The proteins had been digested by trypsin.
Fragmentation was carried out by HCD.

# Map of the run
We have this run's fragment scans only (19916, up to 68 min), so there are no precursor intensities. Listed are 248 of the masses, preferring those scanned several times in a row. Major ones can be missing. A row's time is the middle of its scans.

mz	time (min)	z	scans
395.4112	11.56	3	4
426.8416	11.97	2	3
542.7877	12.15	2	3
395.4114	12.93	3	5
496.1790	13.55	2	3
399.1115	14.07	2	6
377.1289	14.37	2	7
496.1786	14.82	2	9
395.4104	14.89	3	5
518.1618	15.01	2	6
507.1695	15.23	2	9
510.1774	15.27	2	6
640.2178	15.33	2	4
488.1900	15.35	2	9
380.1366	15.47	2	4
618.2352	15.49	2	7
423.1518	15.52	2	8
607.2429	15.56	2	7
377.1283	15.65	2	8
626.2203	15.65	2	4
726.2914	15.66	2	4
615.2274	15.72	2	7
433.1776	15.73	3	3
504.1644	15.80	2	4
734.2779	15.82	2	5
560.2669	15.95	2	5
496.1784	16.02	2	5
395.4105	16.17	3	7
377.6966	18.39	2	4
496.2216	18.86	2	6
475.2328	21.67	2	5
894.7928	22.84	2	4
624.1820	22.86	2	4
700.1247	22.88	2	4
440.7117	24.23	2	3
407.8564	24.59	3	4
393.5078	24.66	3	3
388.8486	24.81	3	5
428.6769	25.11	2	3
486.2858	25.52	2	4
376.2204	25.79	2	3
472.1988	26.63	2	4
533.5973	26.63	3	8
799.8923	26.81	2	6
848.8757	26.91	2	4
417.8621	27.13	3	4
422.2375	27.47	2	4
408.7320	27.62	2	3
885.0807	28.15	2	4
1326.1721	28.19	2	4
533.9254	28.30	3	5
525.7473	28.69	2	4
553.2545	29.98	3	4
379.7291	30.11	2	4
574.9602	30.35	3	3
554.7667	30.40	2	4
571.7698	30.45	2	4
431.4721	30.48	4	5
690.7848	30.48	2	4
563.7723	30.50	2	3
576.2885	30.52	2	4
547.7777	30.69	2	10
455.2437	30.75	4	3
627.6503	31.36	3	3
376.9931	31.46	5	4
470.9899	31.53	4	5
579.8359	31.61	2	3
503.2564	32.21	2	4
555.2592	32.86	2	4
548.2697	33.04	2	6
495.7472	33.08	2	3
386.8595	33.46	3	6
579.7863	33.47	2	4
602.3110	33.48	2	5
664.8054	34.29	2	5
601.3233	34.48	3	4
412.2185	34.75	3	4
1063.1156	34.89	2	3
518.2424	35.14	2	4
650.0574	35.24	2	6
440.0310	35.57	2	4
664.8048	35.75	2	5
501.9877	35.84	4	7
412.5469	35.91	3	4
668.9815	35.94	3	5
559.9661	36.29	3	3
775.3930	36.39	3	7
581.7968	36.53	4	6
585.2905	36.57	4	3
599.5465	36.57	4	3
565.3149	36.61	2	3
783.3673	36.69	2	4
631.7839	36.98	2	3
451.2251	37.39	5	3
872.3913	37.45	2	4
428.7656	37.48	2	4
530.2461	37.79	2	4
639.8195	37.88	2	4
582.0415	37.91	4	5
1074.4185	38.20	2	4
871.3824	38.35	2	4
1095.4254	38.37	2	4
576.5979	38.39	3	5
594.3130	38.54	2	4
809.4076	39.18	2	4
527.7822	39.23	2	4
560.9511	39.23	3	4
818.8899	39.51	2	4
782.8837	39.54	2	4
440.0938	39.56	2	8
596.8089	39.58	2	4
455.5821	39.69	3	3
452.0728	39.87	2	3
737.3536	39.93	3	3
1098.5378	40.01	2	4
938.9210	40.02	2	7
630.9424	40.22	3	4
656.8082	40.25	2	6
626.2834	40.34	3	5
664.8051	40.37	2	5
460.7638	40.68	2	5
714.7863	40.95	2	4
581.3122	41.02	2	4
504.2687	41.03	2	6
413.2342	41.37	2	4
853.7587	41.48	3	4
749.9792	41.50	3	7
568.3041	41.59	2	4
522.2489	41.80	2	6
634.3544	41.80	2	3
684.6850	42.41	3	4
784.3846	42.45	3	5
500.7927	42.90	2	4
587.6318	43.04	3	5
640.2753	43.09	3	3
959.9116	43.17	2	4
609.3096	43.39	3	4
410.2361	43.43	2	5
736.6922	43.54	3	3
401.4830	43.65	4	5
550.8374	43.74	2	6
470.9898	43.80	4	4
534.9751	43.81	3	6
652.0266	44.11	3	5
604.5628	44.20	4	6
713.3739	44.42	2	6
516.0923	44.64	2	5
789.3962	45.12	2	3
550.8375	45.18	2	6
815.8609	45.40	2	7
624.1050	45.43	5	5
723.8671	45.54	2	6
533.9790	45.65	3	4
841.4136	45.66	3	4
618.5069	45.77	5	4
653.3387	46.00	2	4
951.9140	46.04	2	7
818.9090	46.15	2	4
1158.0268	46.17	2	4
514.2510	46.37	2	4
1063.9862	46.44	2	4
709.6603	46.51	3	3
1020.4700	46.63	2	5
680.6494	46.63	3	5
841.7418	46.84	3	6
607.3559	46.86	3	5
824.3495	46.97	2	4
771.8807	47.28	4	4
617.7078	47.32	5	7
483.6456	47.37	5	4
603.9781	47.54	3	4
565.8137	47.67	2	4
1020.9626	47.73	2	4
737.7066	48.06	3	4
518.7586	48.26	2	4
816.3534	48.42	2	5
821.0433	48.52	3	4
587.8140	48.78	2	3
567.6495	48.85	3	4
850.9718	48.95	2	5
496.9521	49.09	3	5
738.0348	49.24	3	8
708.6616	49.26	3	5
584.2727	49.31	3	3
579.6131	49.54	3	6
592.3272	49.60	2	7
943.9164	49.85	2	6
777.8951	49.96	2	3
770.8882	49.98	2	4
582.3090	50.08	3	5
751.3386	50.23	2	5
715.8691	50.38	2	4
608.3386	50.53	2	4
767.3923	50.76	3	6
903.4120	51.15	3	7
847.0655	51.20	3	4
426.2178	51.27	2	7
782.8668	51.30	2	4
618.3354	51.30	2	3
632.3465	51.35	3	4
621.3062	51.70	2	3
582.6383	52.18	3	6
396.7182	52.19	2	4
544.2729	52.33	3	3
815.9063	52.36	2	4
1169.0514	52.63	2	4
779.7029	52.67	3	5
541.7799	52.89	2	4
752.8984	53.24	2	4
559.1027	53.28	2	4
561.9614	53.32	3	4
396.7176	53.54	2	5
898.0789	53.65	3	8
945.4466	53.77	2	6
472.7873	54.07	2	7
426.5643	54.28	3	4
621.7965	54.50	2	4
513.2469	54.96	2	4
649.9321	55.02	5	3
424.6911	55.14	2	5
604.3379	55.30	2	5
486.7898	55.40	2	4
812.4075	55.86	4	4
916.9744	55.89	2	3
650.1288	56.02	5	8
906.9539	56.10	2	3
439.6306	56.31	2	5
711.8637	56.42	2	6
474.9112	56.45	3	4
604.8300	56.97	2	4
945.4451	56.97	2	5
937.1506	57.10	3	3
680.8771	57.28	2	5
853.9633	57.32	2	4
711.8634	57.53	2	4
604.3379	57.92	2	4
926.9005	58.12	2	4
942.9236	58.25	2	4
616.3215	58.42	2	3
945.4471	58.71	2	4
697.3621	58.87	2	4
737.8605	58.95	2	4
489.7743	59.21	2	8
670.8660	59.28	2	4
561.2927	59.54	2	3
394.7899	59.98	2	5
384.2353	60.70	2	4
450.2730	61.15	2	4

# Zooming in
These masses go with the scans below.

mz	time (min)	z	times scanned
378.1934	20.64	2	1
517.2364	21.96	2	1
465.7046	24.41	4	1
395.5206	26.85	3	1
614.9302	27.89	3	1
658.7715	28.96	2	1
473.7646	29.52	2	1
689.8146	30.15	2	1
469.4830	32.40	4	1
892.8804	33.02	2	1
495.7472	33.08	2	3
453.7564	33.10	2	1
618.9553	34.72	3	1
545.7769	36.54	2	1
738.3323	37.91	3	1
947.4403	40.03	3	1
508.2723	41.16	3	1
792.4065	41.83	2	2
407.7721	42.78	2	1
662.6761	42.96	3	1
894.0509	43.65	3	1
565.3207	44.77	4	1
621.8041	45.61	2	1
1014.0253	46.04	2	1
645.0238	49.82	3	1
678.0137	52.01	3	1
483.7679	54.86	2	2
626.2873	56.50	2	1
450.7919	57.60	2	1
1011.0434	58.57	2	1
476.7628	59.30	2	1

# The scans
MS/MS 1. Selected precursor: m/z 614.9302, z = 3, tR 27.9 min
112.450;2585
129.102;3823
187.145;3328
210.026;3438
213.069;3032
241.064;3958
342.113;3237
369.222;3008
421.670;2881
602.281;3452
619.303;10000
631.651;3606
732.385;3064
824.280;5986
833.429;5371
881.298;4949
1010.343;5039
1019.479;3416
Potential peptides:
1) C[Pyro-carbamidomethyl]PTC[Carbamidomethyl]HGQGETINDKDK [tentative]
Matched peaks: 129.102 [y1-H2O] | 213.069 [a2] | 241.064 [b2] | 342.113 [b3] | 602.281 [y5-NH3] | 619.303 [y5] | 732.385 [y6] | 824.280 [b7] | 833.429 [y7] | 881.298 [b8] | 1010.343 [b9]

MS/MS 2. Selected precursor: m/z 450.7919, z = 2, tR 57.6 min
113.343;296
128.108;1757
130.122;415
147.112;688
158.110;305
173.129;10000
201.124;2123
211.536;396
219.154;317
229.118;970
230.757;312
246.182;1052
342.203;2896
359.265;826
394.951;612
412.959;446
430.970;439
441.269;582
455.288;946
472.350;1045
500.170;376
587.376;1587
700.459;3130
Potential peptides:
1) SLIDILVK [confident]
Matched peaks: 147.112 [y1] | 173.129 [a2] | 201.124 [b2] | 229.118 [ID internal] | 246.182 [y2] | 342.203 [LID internal] | 359.265 [y3] | 441.269 [DILV internal] | 455.288 [LIDI internal] | 472.350 [y4] | 587.376 [y5] | 700.459 [y6]

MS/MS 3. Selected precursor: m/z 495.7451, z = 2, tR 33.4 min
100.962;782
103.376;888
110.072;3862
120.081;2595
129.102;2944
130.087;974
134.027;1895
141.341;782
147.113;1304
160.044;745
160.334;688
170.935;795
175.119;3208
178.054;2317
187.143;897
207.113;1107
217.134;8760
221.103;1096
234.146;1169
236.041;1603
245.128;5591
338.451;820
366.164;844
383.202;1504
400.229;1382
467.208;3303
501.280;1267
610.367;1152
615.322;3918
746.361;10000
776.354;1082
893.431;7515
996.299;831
Potential peptides:
1) PFMNTPQR [confident]
Matched peaks: 120.081 [imm F] | 175.119 [y1] | 217.134 [a2] | 245.128 [b2] | 383.202 [y3-NH3] | 400.229 [y3] | 501.280 [y4] | 615.322 [y5] | 746.361 [y6] | 893.431 [y7]

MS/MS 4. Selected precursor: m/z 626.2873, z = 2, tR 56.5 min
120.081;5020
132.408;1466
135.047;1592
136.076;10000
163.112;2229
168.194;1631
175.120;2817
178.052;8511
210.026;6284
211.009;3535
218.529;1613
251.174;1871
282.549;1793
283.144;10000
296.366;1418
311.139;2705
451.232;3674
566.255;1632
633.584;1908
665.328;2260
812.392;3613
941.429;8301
Potential peptides:
1) YFEFVDFER [confident]
Matched peaks: 120.081 [imm F] | 136.076 [imm Y] | 175.120 [y1] | 283.144 [a2] | 311.139 [b2] | 451.232 [y3] | 566.255 [y4] | 665.328 [y5] | 812.392 [y6] | 941.429 [y7]

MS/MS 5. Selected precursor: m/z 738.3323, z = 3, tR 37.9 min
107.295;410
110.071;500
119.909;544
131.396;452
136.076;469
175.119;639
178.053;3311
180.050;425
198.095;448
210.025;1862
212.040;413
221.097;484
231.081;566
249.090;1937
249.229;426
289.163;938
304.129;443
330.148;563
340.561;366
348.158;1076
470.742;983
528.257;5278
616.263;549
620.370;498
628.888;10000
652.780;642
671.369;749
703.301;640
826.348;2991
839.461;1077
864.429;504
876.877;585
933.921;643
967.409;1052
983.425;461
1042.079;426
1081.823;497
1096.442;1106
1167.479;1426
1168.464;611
Potential peptides:
1) M[Oxidation]TVLTPSYHAETYSPDDNR [confident]
Matched peaks: 110.071 [imm H] | 136.076 [imm Y] | 175.119 [y1] | 221.097 [a2] | 231.081 [b2-H2O] | 249.090 [b2] | 289.163 [y2] | 330.148 [b3-H2O] | 348.158 [b3] | 616.263 [y5] | 652.780 [y11^2+] | 703.301 [y6] | 826.348 [y14^2+] | 876.877 [y15^2+] | 967.409 [y8] | 1096.442 [y9] | 1167.479 [y10]

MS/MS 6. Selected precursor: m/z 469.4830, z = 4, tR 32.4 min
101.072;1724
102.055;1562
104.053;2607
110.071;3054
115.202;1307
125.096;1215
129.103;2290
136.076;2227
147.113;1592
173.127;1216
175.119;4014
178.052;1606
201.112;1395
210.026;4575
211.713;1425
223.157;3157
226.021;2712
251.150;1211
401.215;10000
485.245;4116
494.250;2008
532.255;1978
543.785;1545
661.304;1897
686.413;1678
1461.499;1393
Potential peptides:
1) YKDHQTLTVQEMPER [fairly confident]
Matched peaks: 101.072 [imm Q] | 102.055 [imm E] | 104.053 [imm M] | 110.071 [imm H] | 136.076 [imm Y] | 175.119 [y1] | 201.112 [y3^2+] | 401.215 [y3] | 485.245 [b8-H2O^2+] | 494.250 [b8^2+] | 532.255 [y4] | 543.785 [b9^2+] | 661.304 [y5]

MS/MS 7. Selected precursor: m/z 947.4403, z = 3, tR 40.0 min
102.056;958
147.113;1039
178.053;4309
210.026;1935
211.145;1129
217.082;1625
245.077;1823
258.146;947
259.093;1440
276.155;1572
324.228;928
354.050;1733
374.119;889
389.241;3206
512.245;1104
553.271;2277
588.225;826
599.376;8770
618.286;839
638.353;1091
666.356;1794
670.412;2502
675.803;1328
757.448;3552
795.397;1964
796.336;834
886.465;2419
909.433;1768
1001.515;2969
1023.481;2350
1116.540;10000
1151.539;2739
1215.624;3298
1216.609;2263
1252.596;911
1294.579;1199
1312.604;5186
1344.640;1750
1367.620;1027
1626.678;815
Potential peptides:
1) LSNTHIENNQTDEEVDDESAPILEK [confident]
Matched peaks: 102.056 [imm E] | 147.113 [y1] | 211.145 [PI internal] | 217.082 [TD internal] | 245.077 [DE internal] | 258.146 [y2-H2O] | 259.093 [EE internal] | 276.155 [y2] | 324.228 [PIL internal] | 374.119 [DEE internal] | 389.241 [y3] | 512.245 [b9^2+] | 553.271 [b5] | 599.376 [y5] | 618.286 [b11-NH3^2+] | 666.356 [b6] | 670.412 [y6] | 675.803 [b12-NH3^2+] | 757.448 [y7] | 795.397 [b7] | 909.433 [b8] | 1001.515 [y9] | 1023.481 [b9] | 1116.540 [y10] | 1151.539 [b10] | 1215.624 [y11] | 1252.596 [b11] | 1344.640 [y12] | 1367.620 [b12]

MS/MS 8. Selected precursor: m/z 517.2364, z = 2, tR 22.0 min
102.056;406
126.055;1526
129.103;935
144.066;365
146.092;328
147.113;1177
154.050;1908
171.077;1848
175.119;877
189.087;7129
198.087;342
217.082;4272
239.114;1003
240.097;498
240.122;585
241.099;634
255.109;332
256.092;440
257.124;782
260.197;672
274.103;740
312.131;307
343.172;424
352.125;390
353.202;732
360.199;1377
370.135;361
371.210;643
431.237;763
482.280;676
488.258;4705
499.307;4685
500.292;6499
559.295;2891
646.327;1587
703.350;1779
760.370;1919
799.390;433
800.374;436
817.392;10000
Potential peptides:
1) SEGGGSAGAGGAR [confident]
Matched peaks: 102.056 [imm E] | 175.119 [y1] | 189.087 [a2] | 217.082 [b2] | 256.092 [b3-H2O] | 257.124 [AGAG internal] | 274.103 [b3] | 343.172 [y4-NH3] | 360.199 [y4] | 370.135 [b5-H2O] | 431.237 [y5] | 488.258 [y6] | 559.295 [y7] | 646.327 [y8] | 703.350 [y9] | 760.370 [y10] | 817.392 [y11]

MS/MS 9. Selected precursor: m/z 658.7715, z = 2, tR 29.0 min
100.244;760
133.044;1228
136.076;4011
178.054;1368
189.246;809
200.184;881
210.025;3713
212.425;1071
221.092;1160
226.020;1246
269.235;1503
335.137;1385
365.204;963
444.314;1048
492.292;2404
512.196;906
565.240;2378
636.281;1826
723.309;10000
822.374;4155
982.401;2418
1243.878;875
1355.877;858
Potential peptides:
1) YGNC[Carbamidomethyl]VSAETC[Carbamidomethyl]R [confident]
Matched peaks: 133.044 [imm C(cam)] | 136.076 [imm Y] | 221.092 [b2] | 335.137 [b3] | 565.240 [y4] | 636.281 [y5] | 723.309 [y6] | 822.374 [y7] | 982.401 [b9]

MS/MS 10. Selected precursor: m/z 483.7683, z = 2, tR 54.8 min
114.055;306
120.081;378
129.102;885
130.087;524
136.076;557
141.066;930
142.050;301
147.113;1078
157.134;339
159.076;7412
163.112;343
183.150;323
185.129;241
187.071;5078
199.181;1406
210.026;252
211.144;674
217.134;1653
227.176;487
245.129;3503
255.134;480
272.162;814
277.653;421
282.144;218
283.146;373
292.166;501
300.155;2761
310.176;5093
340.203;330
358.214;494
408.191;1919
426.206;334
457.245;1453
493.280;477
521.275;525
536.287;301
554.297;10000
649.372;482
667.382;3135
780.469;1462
Potential peptides:
1) DALLPFYK [confident]
Matched peaks: 120.081 [imm F] | 129.102 [y1-H2O] | 130.087 [y1-NH3] | 136.076 [imm Y] | 147.113 [y1] | 157.134 [AL-CO internal] | 159.076 [a2] | 183.150 [LP-CO internal] | 185.129 [AL internal] | 187.071 [b2] | 199.181 [LL-CO internal] | 211.144 [LP internal] | 217.134 [PF-CO internal] | 227.176 [LL internal] | 245.129 [PF internal] | 272.162 [a3] | 277.653 [y4^2+] | 282.144 [b3-H2O] | 292.166 [y2-H2O] | 300.155 [b3] | 310.176 [y2] | 358.214 [LPF internal] | 408.191 [PFY internal] | 457.245 [y3] | 521.275 [LPFY internal] | 536.287 [y4-H2O] | 554.297 [y4] | 667.382 [y5] | 780.469 [y6]

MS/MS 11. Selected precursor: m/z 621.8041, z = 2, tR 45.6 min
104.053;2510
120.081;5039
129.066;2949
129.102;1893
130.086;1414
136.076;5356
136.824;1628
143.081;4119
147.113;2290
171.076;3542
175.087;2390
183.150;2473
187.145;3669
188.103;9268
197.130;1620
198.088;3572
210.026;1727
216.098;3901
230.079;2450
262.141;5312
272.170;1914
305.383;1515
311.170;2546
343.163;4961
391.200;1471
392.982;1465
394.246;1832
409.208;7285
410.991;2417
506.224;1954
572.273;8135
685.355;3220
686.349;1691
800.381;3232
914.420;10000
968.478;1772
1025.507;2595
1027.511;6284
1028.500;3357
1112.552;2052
Potential peptides:
1) NTLNDIYFDK [confident]
Matched peaks: 120.081 [imm F] | 129.102 [y1-H2O] | 130.086 [y1-NH3] | 136.076 [imm Y] | 147.113 [y1] | 188.103 [a2] | 198.088 [b2-H2O] | 216.098 [b2] | 230.079 [ND internal] | 262.141 [y2] | 311.170 [b3-H2O] | 343.163 [LND internal] | 391.200 [y3-H2O] | 409.208 [y3] | 506.224 [NDIY internal] | 572.273 [y4] | 685.355 [y5] | 800.381 [y6] | 914.420 [y7] | 1027.511 [y8]

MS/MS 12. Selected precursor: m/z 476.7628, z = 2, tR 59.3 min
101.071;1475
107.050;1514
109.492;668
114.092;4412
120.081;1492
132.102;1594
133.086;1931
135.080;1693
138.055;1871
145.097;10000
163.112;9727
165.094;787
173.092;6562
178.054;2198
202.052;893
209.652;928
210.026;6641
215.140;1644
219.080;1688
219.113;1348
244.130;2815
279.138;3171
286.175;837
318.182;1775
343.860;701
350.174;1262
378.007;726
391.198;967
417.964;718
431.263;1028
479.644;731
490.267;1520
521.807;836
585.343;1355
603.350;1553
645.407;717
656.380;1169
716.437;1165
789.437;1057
Potential peptides:
1) TAAFVLAM[Oxidation]L [confident]
Matched peaks: 114.092 [y1-H2O] | 120.081 [imm F] | 132.102 [y1] | 145.097 [a2] | 173.092 [b2] | 215.140 [y2-CH4SO] | 219.080 [AM[Oxidation] internal] | 219.113 [AF internal] | 244.130 [b3] | 279.138 [y2] | 286.175 [y3-CH4SO] | 318.182 [AFV internal] | 350.174 [y3] | 391.198 [b4] | 431.263 [AFVL internal] | 490.267 [b5] | 585.343 [b6-H2O] | 603.350 [b6] | 656.380 [b7-H2O] | 716.437 [y7-CH4SO]

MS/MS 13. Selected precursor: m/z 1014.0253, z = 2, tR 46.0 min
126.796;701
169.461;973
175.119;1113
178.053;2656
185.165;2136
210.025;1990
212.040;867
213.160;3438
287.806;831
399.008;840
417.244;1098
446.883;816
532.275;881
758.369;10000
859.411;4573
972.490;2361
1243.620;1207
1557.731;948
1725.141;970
Potential peptides:
1) IVITNDQN[Deamidated]RLTPEDIER [tentative]
2) IVITN[Deamidated]DQNRLTPEDIER [doubtful]
3) IVITNDQ[Deamidated]NRLTPEDIER [doubtful]
Matched peaks, taking the likeliest candidate: 175.119 [y1] | 185.165 [a2] | 213.160 [b2] | 417.244 [y3] | 532.275 [y4] | 758.369 [y6] | 859.411 [y7] | 972.490 [y8] | 1243.620 [y10]

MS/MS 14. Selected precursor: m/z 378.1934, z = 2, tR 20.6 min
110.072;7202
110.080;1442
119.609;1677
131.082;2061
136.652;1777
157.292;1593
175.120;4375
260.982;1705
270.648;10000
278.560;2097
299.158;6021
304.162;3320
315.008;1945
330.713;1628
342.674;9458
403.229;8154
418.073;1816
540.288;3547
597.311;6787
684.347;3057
Potential peptides:
1) ASGHVER [confident]
Matched peaks: 110.072 [imm H] | 131.082 [a2] | 175.120 [y1] | 270.648 [y4^2+] | 299.158 [y5^2+] | 304.162 [y2] | 342.674 [y6^2+] | 403.229 [y3] | 540.288 [y4] | 597.311 [y5] | 684.347 [y6]

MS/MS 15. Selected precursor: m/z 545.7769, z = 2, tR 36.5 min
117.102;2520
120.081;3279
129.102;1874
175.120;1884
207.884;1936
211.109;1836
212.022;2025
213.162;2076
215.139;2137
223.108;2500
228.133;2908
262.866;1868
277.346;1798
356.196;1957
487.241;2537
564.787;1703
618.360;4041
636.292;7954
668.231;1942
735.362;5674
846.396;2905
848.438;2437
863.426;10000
Potential peptides:
1) VQQVGC[Carbamidomethyl]LMR [fairly confident]
Matched peaks: 175.120 [y1] | 211.109 [b2-NH3] | 228.133 [b2] | 356.196 [b3] | 636.292 [y5] | 735.362 [y6] | 846.396 [y7-NH3] | 863.426 [y7]

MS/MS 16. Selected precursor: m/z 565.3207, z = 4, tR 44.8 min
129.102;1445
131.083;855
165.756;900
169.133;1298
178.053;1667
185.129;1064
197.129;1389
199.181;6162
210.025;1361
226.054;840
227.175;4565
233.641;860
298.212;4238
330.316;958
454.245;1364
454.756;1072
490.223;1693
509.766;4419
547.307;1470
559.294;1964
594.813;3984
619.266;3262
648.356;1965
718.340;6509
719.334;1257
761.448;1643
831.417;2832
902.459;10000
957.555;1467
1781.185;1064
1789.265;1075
Potential peptides:
1) KPHHIGGYQVALPVLTGLETK [fairly confident]
Matched peaks: 129.102 [y1-H2O] | 509.766 [b9^2+] | 547.307 [y5] | 559.294 [b10^2+] | 594.813 [b11^2+] | 648.356 [y6] | 761.448 [y7] | 957.555 [y9]
Further peaks fit a co-eluting peptide: LLALVEGEER (2+), giving 227.175 [b2] | 298.212 [b3] | 490.223 [y4] | 619.266 [y5] | 831.417 [y7] | 902.459 [y8]

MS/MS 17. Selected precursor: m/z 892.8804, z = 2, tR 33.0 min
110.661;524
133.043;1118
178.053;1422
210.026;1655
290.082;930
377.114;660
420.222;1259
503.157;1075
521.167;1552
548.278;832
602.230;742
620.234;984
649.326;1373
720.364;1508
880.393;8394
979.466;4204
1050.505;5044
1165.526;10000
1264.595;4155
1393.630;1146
Potential peptides:
1) SGSC[Carbamidomethyl]EVDAVC[Carbamidomethyl]ATQSGTR [confident]
Matched peaks: 133.043 [imm C(cam)] | 290.082 [C[Carbamidomethyl]E internal] | 377.114 [SC[Carbamidomethyl]E internal] | 420.222 [y4] | 503.157 [b5-H2O] | 521.167 [b5] | 548.278 [y5] | 602.230 [b6-H2O] | 620.234 [b6] | 649.326 [y6] | 720.364 [y7] | 880.393 [y8] | 979.466 [y9] | 1050.505 [y10] | 1165.526 [y11] | 1264.595 [y12] | 1393.630 [y13]

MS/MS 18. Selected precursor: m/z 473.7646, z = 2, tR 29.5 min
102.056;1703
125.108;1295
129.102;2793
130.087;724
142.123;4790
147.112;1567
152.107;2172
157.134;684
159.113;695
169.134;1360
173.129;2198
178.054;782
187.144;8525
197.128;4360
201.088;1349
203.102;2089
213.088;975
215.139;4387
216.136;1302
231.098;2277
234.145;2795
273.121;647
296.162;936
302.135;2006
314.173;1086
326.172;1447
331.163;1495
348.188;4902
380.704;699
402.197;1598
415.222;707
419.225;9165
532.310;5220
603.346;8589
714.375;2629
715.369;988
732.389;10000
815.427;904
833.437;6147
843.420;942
Potential peptides:
1) LTEAIANSK [confident]
Matched peaks: 102.056 [imm E] | 129.102 [y1-H2O] | 130.087 [y1-NH3] | 147.112 [y1] | 187.144 [a2] | 197.128 [b2-H2O] | 201.088 [EA internal] | 203.102 [TE-CO internal] | 213.088 [TE-H2O internal] | 215.139 [b2] | 216.136 [y2-H2O] | 231.098 [TE internal] | 234.145 [y2] | 273.121 [ANS internal] | 296.162 [EAI-H2O internal] | 302.135 [TEA internal] | 314.173 [EAI internal] | 326.172 [b3-H2O] | 331.163 [y3-NH3] | 348.188 [y3] | 402.197 [y4-NH3] | 415.222 [b4] | 419.225 [y4] | 532.310 [y5] | 603.346 [y6] | 714.375 [y7-H2O] | 715.369 [y7-NH3] | 732.389 [y7] | 815.427 [y8-H2O] | 833.437 [y8]

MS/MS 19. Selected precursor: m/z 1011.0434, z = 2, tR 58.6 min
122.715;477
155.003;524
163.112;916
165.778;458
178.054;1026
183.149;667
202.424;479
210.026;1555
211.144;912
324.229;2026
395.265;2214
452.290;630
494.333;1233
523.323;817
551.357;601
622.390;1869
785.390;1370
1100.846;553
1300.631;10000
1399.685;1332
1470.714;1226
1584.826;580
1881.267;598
Potential peptides:
1) AGVPLLAVPVFGDQPANAER [tentative]
Matched peaks: 183.149 [PL-CO internal] | 211.144 [PL internal] | 324.229 [PLL internal] | 395.265 [PLLA internal] | 494.333 [PLLAV internal] | 551.357 [b6] | 622.390 [b7] | 785.390 [y7] | 1300.631 [y12] | 1399.685 [y13] | 1470.714 [y14]

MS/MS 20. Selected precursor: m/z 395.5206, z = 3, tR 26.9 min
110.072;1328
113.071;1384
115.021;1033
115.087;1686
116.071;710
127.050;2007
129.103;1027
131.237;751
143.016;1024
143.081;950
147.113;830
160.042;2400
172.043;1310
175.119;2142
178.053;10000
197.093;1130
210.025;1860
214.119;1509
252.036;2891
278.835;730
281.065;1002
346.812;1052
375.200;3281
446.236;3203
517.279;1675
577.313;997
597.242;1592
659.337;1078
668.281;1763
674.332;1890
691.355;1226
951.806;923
Potential peptides:
1) GMEHAAAAAAER [confident]
Matched peaks: 110.072 [imm H] | 175.119 [y1] | 214.119 [AAA internal] | 375.200 [y3] | 446.236 [y4] | 517.279 [y5] | 597.242 [b6] | 659.337 [y7] | 668.281 [b7]

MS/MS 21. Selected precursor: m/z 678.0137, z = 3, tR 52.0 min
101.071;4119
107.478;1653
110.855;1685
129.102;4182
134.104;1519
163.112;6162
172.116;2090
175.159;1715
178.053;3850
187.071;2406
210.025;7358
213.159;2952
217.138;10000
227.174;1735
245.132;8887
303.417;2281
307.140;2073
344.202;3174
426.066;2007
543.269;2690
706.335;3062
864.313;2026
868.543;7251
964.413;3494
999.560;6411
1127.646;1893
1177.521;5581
Potential peptides:
1) MLVLLGEVGGVEEYHVC[Carbamidomethyl]K [fairly confident]
Matched peaks: 129.102 [y1-H2O] | 217.138 [a2] | 245.132 [b2] | 307.140 [y2] | 344.202 [b3] | 543.269 [y4] | 706.335 [y5] | 964.413 [y7] | 1177.521 [y10]

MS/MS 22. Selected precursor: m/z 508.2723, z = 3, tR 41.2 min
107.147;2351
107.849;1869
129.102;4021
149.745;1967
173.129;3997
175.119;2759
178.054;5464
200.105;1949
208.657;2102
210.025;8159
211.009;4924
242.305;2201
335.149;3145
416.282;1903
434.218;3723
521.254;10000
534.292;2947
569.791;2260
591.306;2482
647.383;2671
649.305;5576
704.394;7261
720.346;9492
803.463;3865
Potential peptides:
1) KYELIGVAQSVC[Carbamidomethyl]R [confident]
Matched peaks: 175.119 [y1] | 200.105 [AQ internal] | 335.149 [y2] | 434.218 [y3] | 521.254 [y4] | 534.292 [b4] | 647.383 [b5] | 649.305 [y5] | 704.394 [b6] | 720.346 [y6] | 803.463 [b7]

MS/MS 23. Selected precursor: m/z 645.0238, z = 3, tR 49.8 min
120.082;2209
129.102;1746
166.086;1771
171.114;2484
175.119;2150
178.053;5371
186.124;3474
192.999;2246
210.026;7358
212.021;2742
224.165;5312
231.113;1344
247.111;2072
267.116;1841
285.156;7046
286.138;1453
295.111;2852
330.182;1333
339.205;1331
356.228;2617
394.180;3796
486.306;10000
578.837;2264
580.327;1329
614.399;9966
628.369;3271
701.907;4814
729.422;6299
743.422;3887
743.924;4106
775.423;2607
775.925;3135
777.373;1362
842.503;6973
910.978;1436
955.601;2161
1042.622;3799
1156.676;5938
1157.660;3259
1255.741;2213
Potential peptides:
1) LGNVM[Oxidation]FVNSLIDKPITR [confident]
Matched peaks: 120.082 [imm F] | 171.114 [b2] | 175.119 [y1] | 186.124 [y3-H2O^2+] | 247.111 [VM[Oxidation] internal] | 267.116 [M[Oxidation]F-CO internal] | 285.156 [b3] | 295.111 [M[Oxidation]F internal] | 394.180 [VM[Oxidation]F internal] | 486.306 [y4] | 578.837 [y10^2+] | 614.399 [y5] | 628.369 [y11^2+] | 701.907 [y12^2+] | 729.422 [y6] | 743.422 [y13-CH4SO^2+] | 743.924 [y13-CH4SO^2+ isotope] | 775.423 [y13^2+] | 775.925 [y13^2+ isotope] | 842.503 [y7] | 955.601 [y8] | 1042.622 [y9] | 1156.676 [y10] | 1255.741 [y11]

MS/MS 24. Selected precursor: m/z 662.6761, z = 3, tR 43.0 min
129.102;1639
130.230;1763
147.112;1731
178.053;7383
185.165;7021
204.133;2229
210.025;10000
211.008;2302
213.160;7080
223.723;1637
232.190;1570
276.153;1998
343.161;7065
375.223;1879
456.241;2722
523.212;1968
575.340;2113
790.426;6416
Potential peptides:
1) LNDLIQQNEQSQSLVEK [fairly confident]
Matched peaks: 129.102 [y1-H2O] | 147.112 [y1] | 276.153 [y2] | 343.161 [b3] | 375.223 [y3] | 456.241 [b4] | 575.340 [y5] | 790.426 [y7]

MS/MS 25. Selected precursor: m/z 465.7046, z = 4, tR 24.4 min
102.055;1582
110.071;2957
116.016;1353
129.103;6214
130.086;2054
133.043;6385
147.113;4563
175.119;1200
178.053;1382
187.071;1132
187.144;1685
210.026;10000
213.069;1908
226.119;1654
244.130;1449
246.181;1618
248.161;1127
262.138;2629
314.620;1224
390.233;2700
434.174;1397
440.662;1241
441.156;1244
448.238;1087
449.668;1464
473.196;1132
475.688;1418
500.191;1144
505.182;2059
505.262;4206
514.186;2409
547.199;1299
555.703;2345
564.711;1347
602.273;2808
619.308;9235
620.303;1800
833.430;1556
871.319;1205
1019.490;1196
Potential peptides:
1) C[Carbamidomethyl]PTC[Carbamidomethyl]HGQGETINDKDK [confident]
Matched peaks: 102.055 [imm E] | 110.071 [imm H] | 129.103 [y1-H2O] | 130.086 [y1-NH3] | 133.043 [a1] | 147.113 [y1] | 187.071 [GE internal] | 244.130 [y2-H2O] | 262.138 [y2] | 390.233 [y3] | 440.662 [b8-H2O^2+] | 441.156 [b8-NH3^2+] | 449.668 [b8^2+] | 473.196 [NDKD internal] | 505.182 [b9-H2O^2+] | 505.262 [y4] | 514.186 [b9^2+] | 555.703 [b10-H2O^2+] | 564.711 [b10^2+] | 602.273 [y5-NH3] | 619.308 [y5] | 833.430 [y7] | 1019.490 [y9]

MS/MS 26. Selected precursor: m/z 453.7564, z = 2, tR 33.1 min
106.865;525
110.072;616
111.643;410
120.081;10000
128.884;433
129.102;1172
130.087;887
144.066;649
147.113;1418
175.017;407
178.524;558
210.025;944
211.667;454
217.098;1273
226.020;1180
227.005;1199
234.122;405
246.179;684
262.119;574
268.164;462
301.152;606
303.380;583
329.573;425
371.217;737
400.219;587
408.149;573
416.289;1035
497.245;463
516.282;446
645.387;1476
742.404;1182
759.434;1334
Potential peptides:
1) FNTQAVVK [confident]
Matched peaks: 120.081 [imm F] | 129.102 [y1-H2O] | 130.087 [y1-NH3] | 147.113 [y1] | 234.122 [a2] | 246.179 [y2] | 262.119 [b2] | 301.152 [TQA internal] | 371.217 [y7-H2O^2+] | 400.219 [TQAV internal] | 416.289 [y4] | 645.387 [y6] | 742.404 [y7-NH3] | 759.434 [y7]

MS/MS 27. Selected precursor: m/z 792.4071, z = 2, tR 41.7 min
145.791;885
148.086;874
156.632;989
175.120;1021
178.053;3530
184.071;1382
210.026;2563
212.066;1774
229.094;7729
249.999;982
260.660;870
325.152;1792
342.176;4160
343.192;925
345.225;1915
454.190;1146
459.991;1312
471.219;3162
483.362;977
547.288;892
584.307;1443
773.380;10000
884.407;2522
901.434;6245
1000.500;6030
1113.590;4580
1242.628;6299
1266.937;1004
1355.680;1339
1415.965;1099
Potential peptides:
1) NNIELVQPESDAVR [confident]
Matched peaks: 175.120 [y1] | 212.066 [b2-NH3] | 229.094 [b2] | 325.152 [b3-NH3] | 342.176 [b3] | 345.225 [y3] | 454.190 [b4-NH3] | 471.219 [b4] | 547.288 [y5] | 584.307 [b5] | 773.380 [y7] | 884.407 [y8-NH3] | 901.434 [y8] | 1000.500 [y9] | 1113.590 [y10] | 1242.628 [y11]

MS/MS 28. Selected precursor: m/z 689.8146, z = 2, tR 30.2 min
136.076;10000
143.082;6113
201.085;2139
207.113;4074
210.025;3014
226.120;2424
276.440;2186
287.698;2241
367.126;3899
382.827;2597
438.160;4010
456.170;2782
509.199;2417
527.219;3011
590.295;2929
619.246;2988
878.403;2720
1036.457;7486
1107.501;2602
Potential peptides:
1) AAEAGTQC[Carbamidomethyl]C[Carbamidomethyl]AALR [fairly confident]
Matched peaks: 143.082 [b2] | 878.403 [y7] | 1036.457 [y9] | 1107.501 [y10]

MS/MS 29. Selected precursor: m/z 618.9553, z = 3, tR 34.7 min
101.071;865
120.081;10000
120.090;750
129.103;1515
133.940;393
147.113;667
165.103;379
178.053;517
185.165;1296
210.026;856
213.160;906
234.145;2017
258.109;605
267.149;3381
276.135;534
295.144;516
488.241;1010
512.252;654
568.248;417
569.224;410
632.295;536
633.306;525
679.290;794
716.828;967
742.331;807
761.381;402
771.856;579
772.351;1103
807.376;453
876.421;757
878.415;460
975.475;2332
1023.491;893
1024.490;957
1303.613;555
Potential peptides:
1) FFQEVNDPAKNDTDSK [confident]
Matched peaks: 101.071 [imm Q] | 120.081 [imm F] | 129.103 [y1-H2O] | 147.113 [y1] | 234.145 [y2] | 258.109 [QE internal] | 267.149 [a2] | 276.135 [FQ internal] | 295.144 [b2] | 488.241 [y9^2+] | 633.306 [b5-H2O] | 679.290 [y6] | 716.828 [y13^2+] | 771.856 [y14-H2O^2+] | 772.351 [y14-NH3^2+] | 878.415 [y8] | 975.475 [y9] | 1303.613 [y12]

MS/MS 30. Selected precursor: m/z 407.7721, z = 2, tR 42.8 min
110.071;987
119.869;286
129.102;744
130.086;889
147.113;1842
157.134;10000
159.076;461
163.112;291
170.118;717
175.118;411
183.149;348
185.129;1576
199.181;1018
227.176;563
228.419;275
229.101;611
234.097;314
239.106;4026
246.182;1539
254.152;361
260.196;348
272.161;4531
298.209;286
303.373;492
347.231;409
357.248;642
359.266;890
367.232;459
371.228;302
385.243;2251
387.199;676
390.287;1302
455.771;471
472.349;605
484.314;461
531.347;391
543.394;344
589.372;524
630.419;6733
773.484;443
Potential peptides:
1) AISALLVK [fairly confident]
Matched peaks: 129.102 [y1-H2O] | 130.086 [y1-NH3] | 147.113 [y1] | 157.134 [a2] | 159.076 [SA internal] | 185.129 [b2] | 199.181 [LL-CO internal] | 227.176 [LL internal] | 246.182 [y2] | 254.152 [b3-H2O] | 272.161 [b3] | 359.266 [y3] | 385.243 [ISAL internal] | 472.349 [y4] | 543.394 [y5] | 630.419 [y6]

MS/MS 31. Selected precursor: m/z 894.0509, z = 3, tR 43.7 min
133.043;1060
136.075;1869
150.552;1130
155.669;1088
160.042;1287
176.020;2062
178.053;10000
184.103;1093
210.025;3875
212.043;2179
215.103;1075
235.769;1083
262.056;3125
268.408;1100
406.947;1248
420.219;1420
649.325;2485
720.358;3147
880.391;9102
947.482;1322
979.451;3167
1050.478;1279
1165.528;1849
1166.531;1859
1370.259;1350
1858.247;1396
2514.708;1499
Potential peptides: none found

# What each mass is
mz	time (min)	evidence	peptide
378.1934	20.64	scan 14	ASGHVER
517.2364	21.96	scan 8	SEGGGSAGAGGAR
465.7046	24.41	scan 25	C[Carbamidomethyl]PTC[Carbamidomethyl]HGQGETINDKDK
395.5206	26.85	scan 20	GMEHAAAAAAER
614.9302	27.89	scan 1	C[Pyro-carbamidomethyl]PTC[Carbamidomethyl]HGQGETINDKDK (only a guess)
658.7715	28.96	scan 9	YGNC[Carbamidomethyl]VSAETC[Carbamidomethyl]R
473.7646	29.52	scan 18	LTEAIANSK
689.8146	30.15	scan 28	AAEAGTQC[Carbamidomethyl]C[Carbamidomethyl]AALR
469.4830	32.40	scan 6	YKDHQTLTVQEMPER
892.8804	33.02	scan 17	SGSC[Carbamidomethyl]EVDAVC[Carbamidomethyl]ATQSGTR
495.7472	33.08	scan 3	PFMNTPQR
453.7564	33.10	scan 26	FNTQAVVK
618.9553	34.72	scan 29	FFQEVNDPAKNDTDSK
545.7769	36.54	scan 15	VQQVGC[Carbamidomethyl]LMR
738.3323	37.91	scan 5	M[Oxidation]TVLTPSYHAETYSPDDNR
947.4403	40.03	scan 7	LSNTHIENNQTDEEVDDESAPILEK
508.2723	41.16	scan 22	KYELIGVAQSVC[Carbamidomethyl]R
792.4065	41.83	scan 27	NNIELVQPESDAVR
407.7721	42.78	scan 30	AISALLVK
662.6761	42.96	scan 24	LNDLIQQNEQSQSLVEK
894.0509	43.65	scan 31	unassigned
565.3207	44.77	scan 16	KPHHIGGYQVALPVLTGLETK
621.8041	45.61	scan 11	NTLNDIYFDK
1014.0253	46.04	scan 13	IVITNDQN[Deamidated]RLTPEDIER (uncertain)
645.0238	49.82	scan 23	LGNVM[Oxidation]FVNSLIDKPITR
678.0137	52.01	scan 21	MLVLLGEVGGVEEYHVC[Carbamidomethyl]K
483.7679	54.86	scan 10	DALLPFYK
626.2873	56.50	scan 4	YFEFVDFER
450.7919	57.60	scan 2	SLIDILVK
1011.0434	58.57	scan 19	AGVPLLAVPVFGDQPANAER (uncertain)
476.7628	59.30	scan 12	TAAFVLAM[Oxidation]L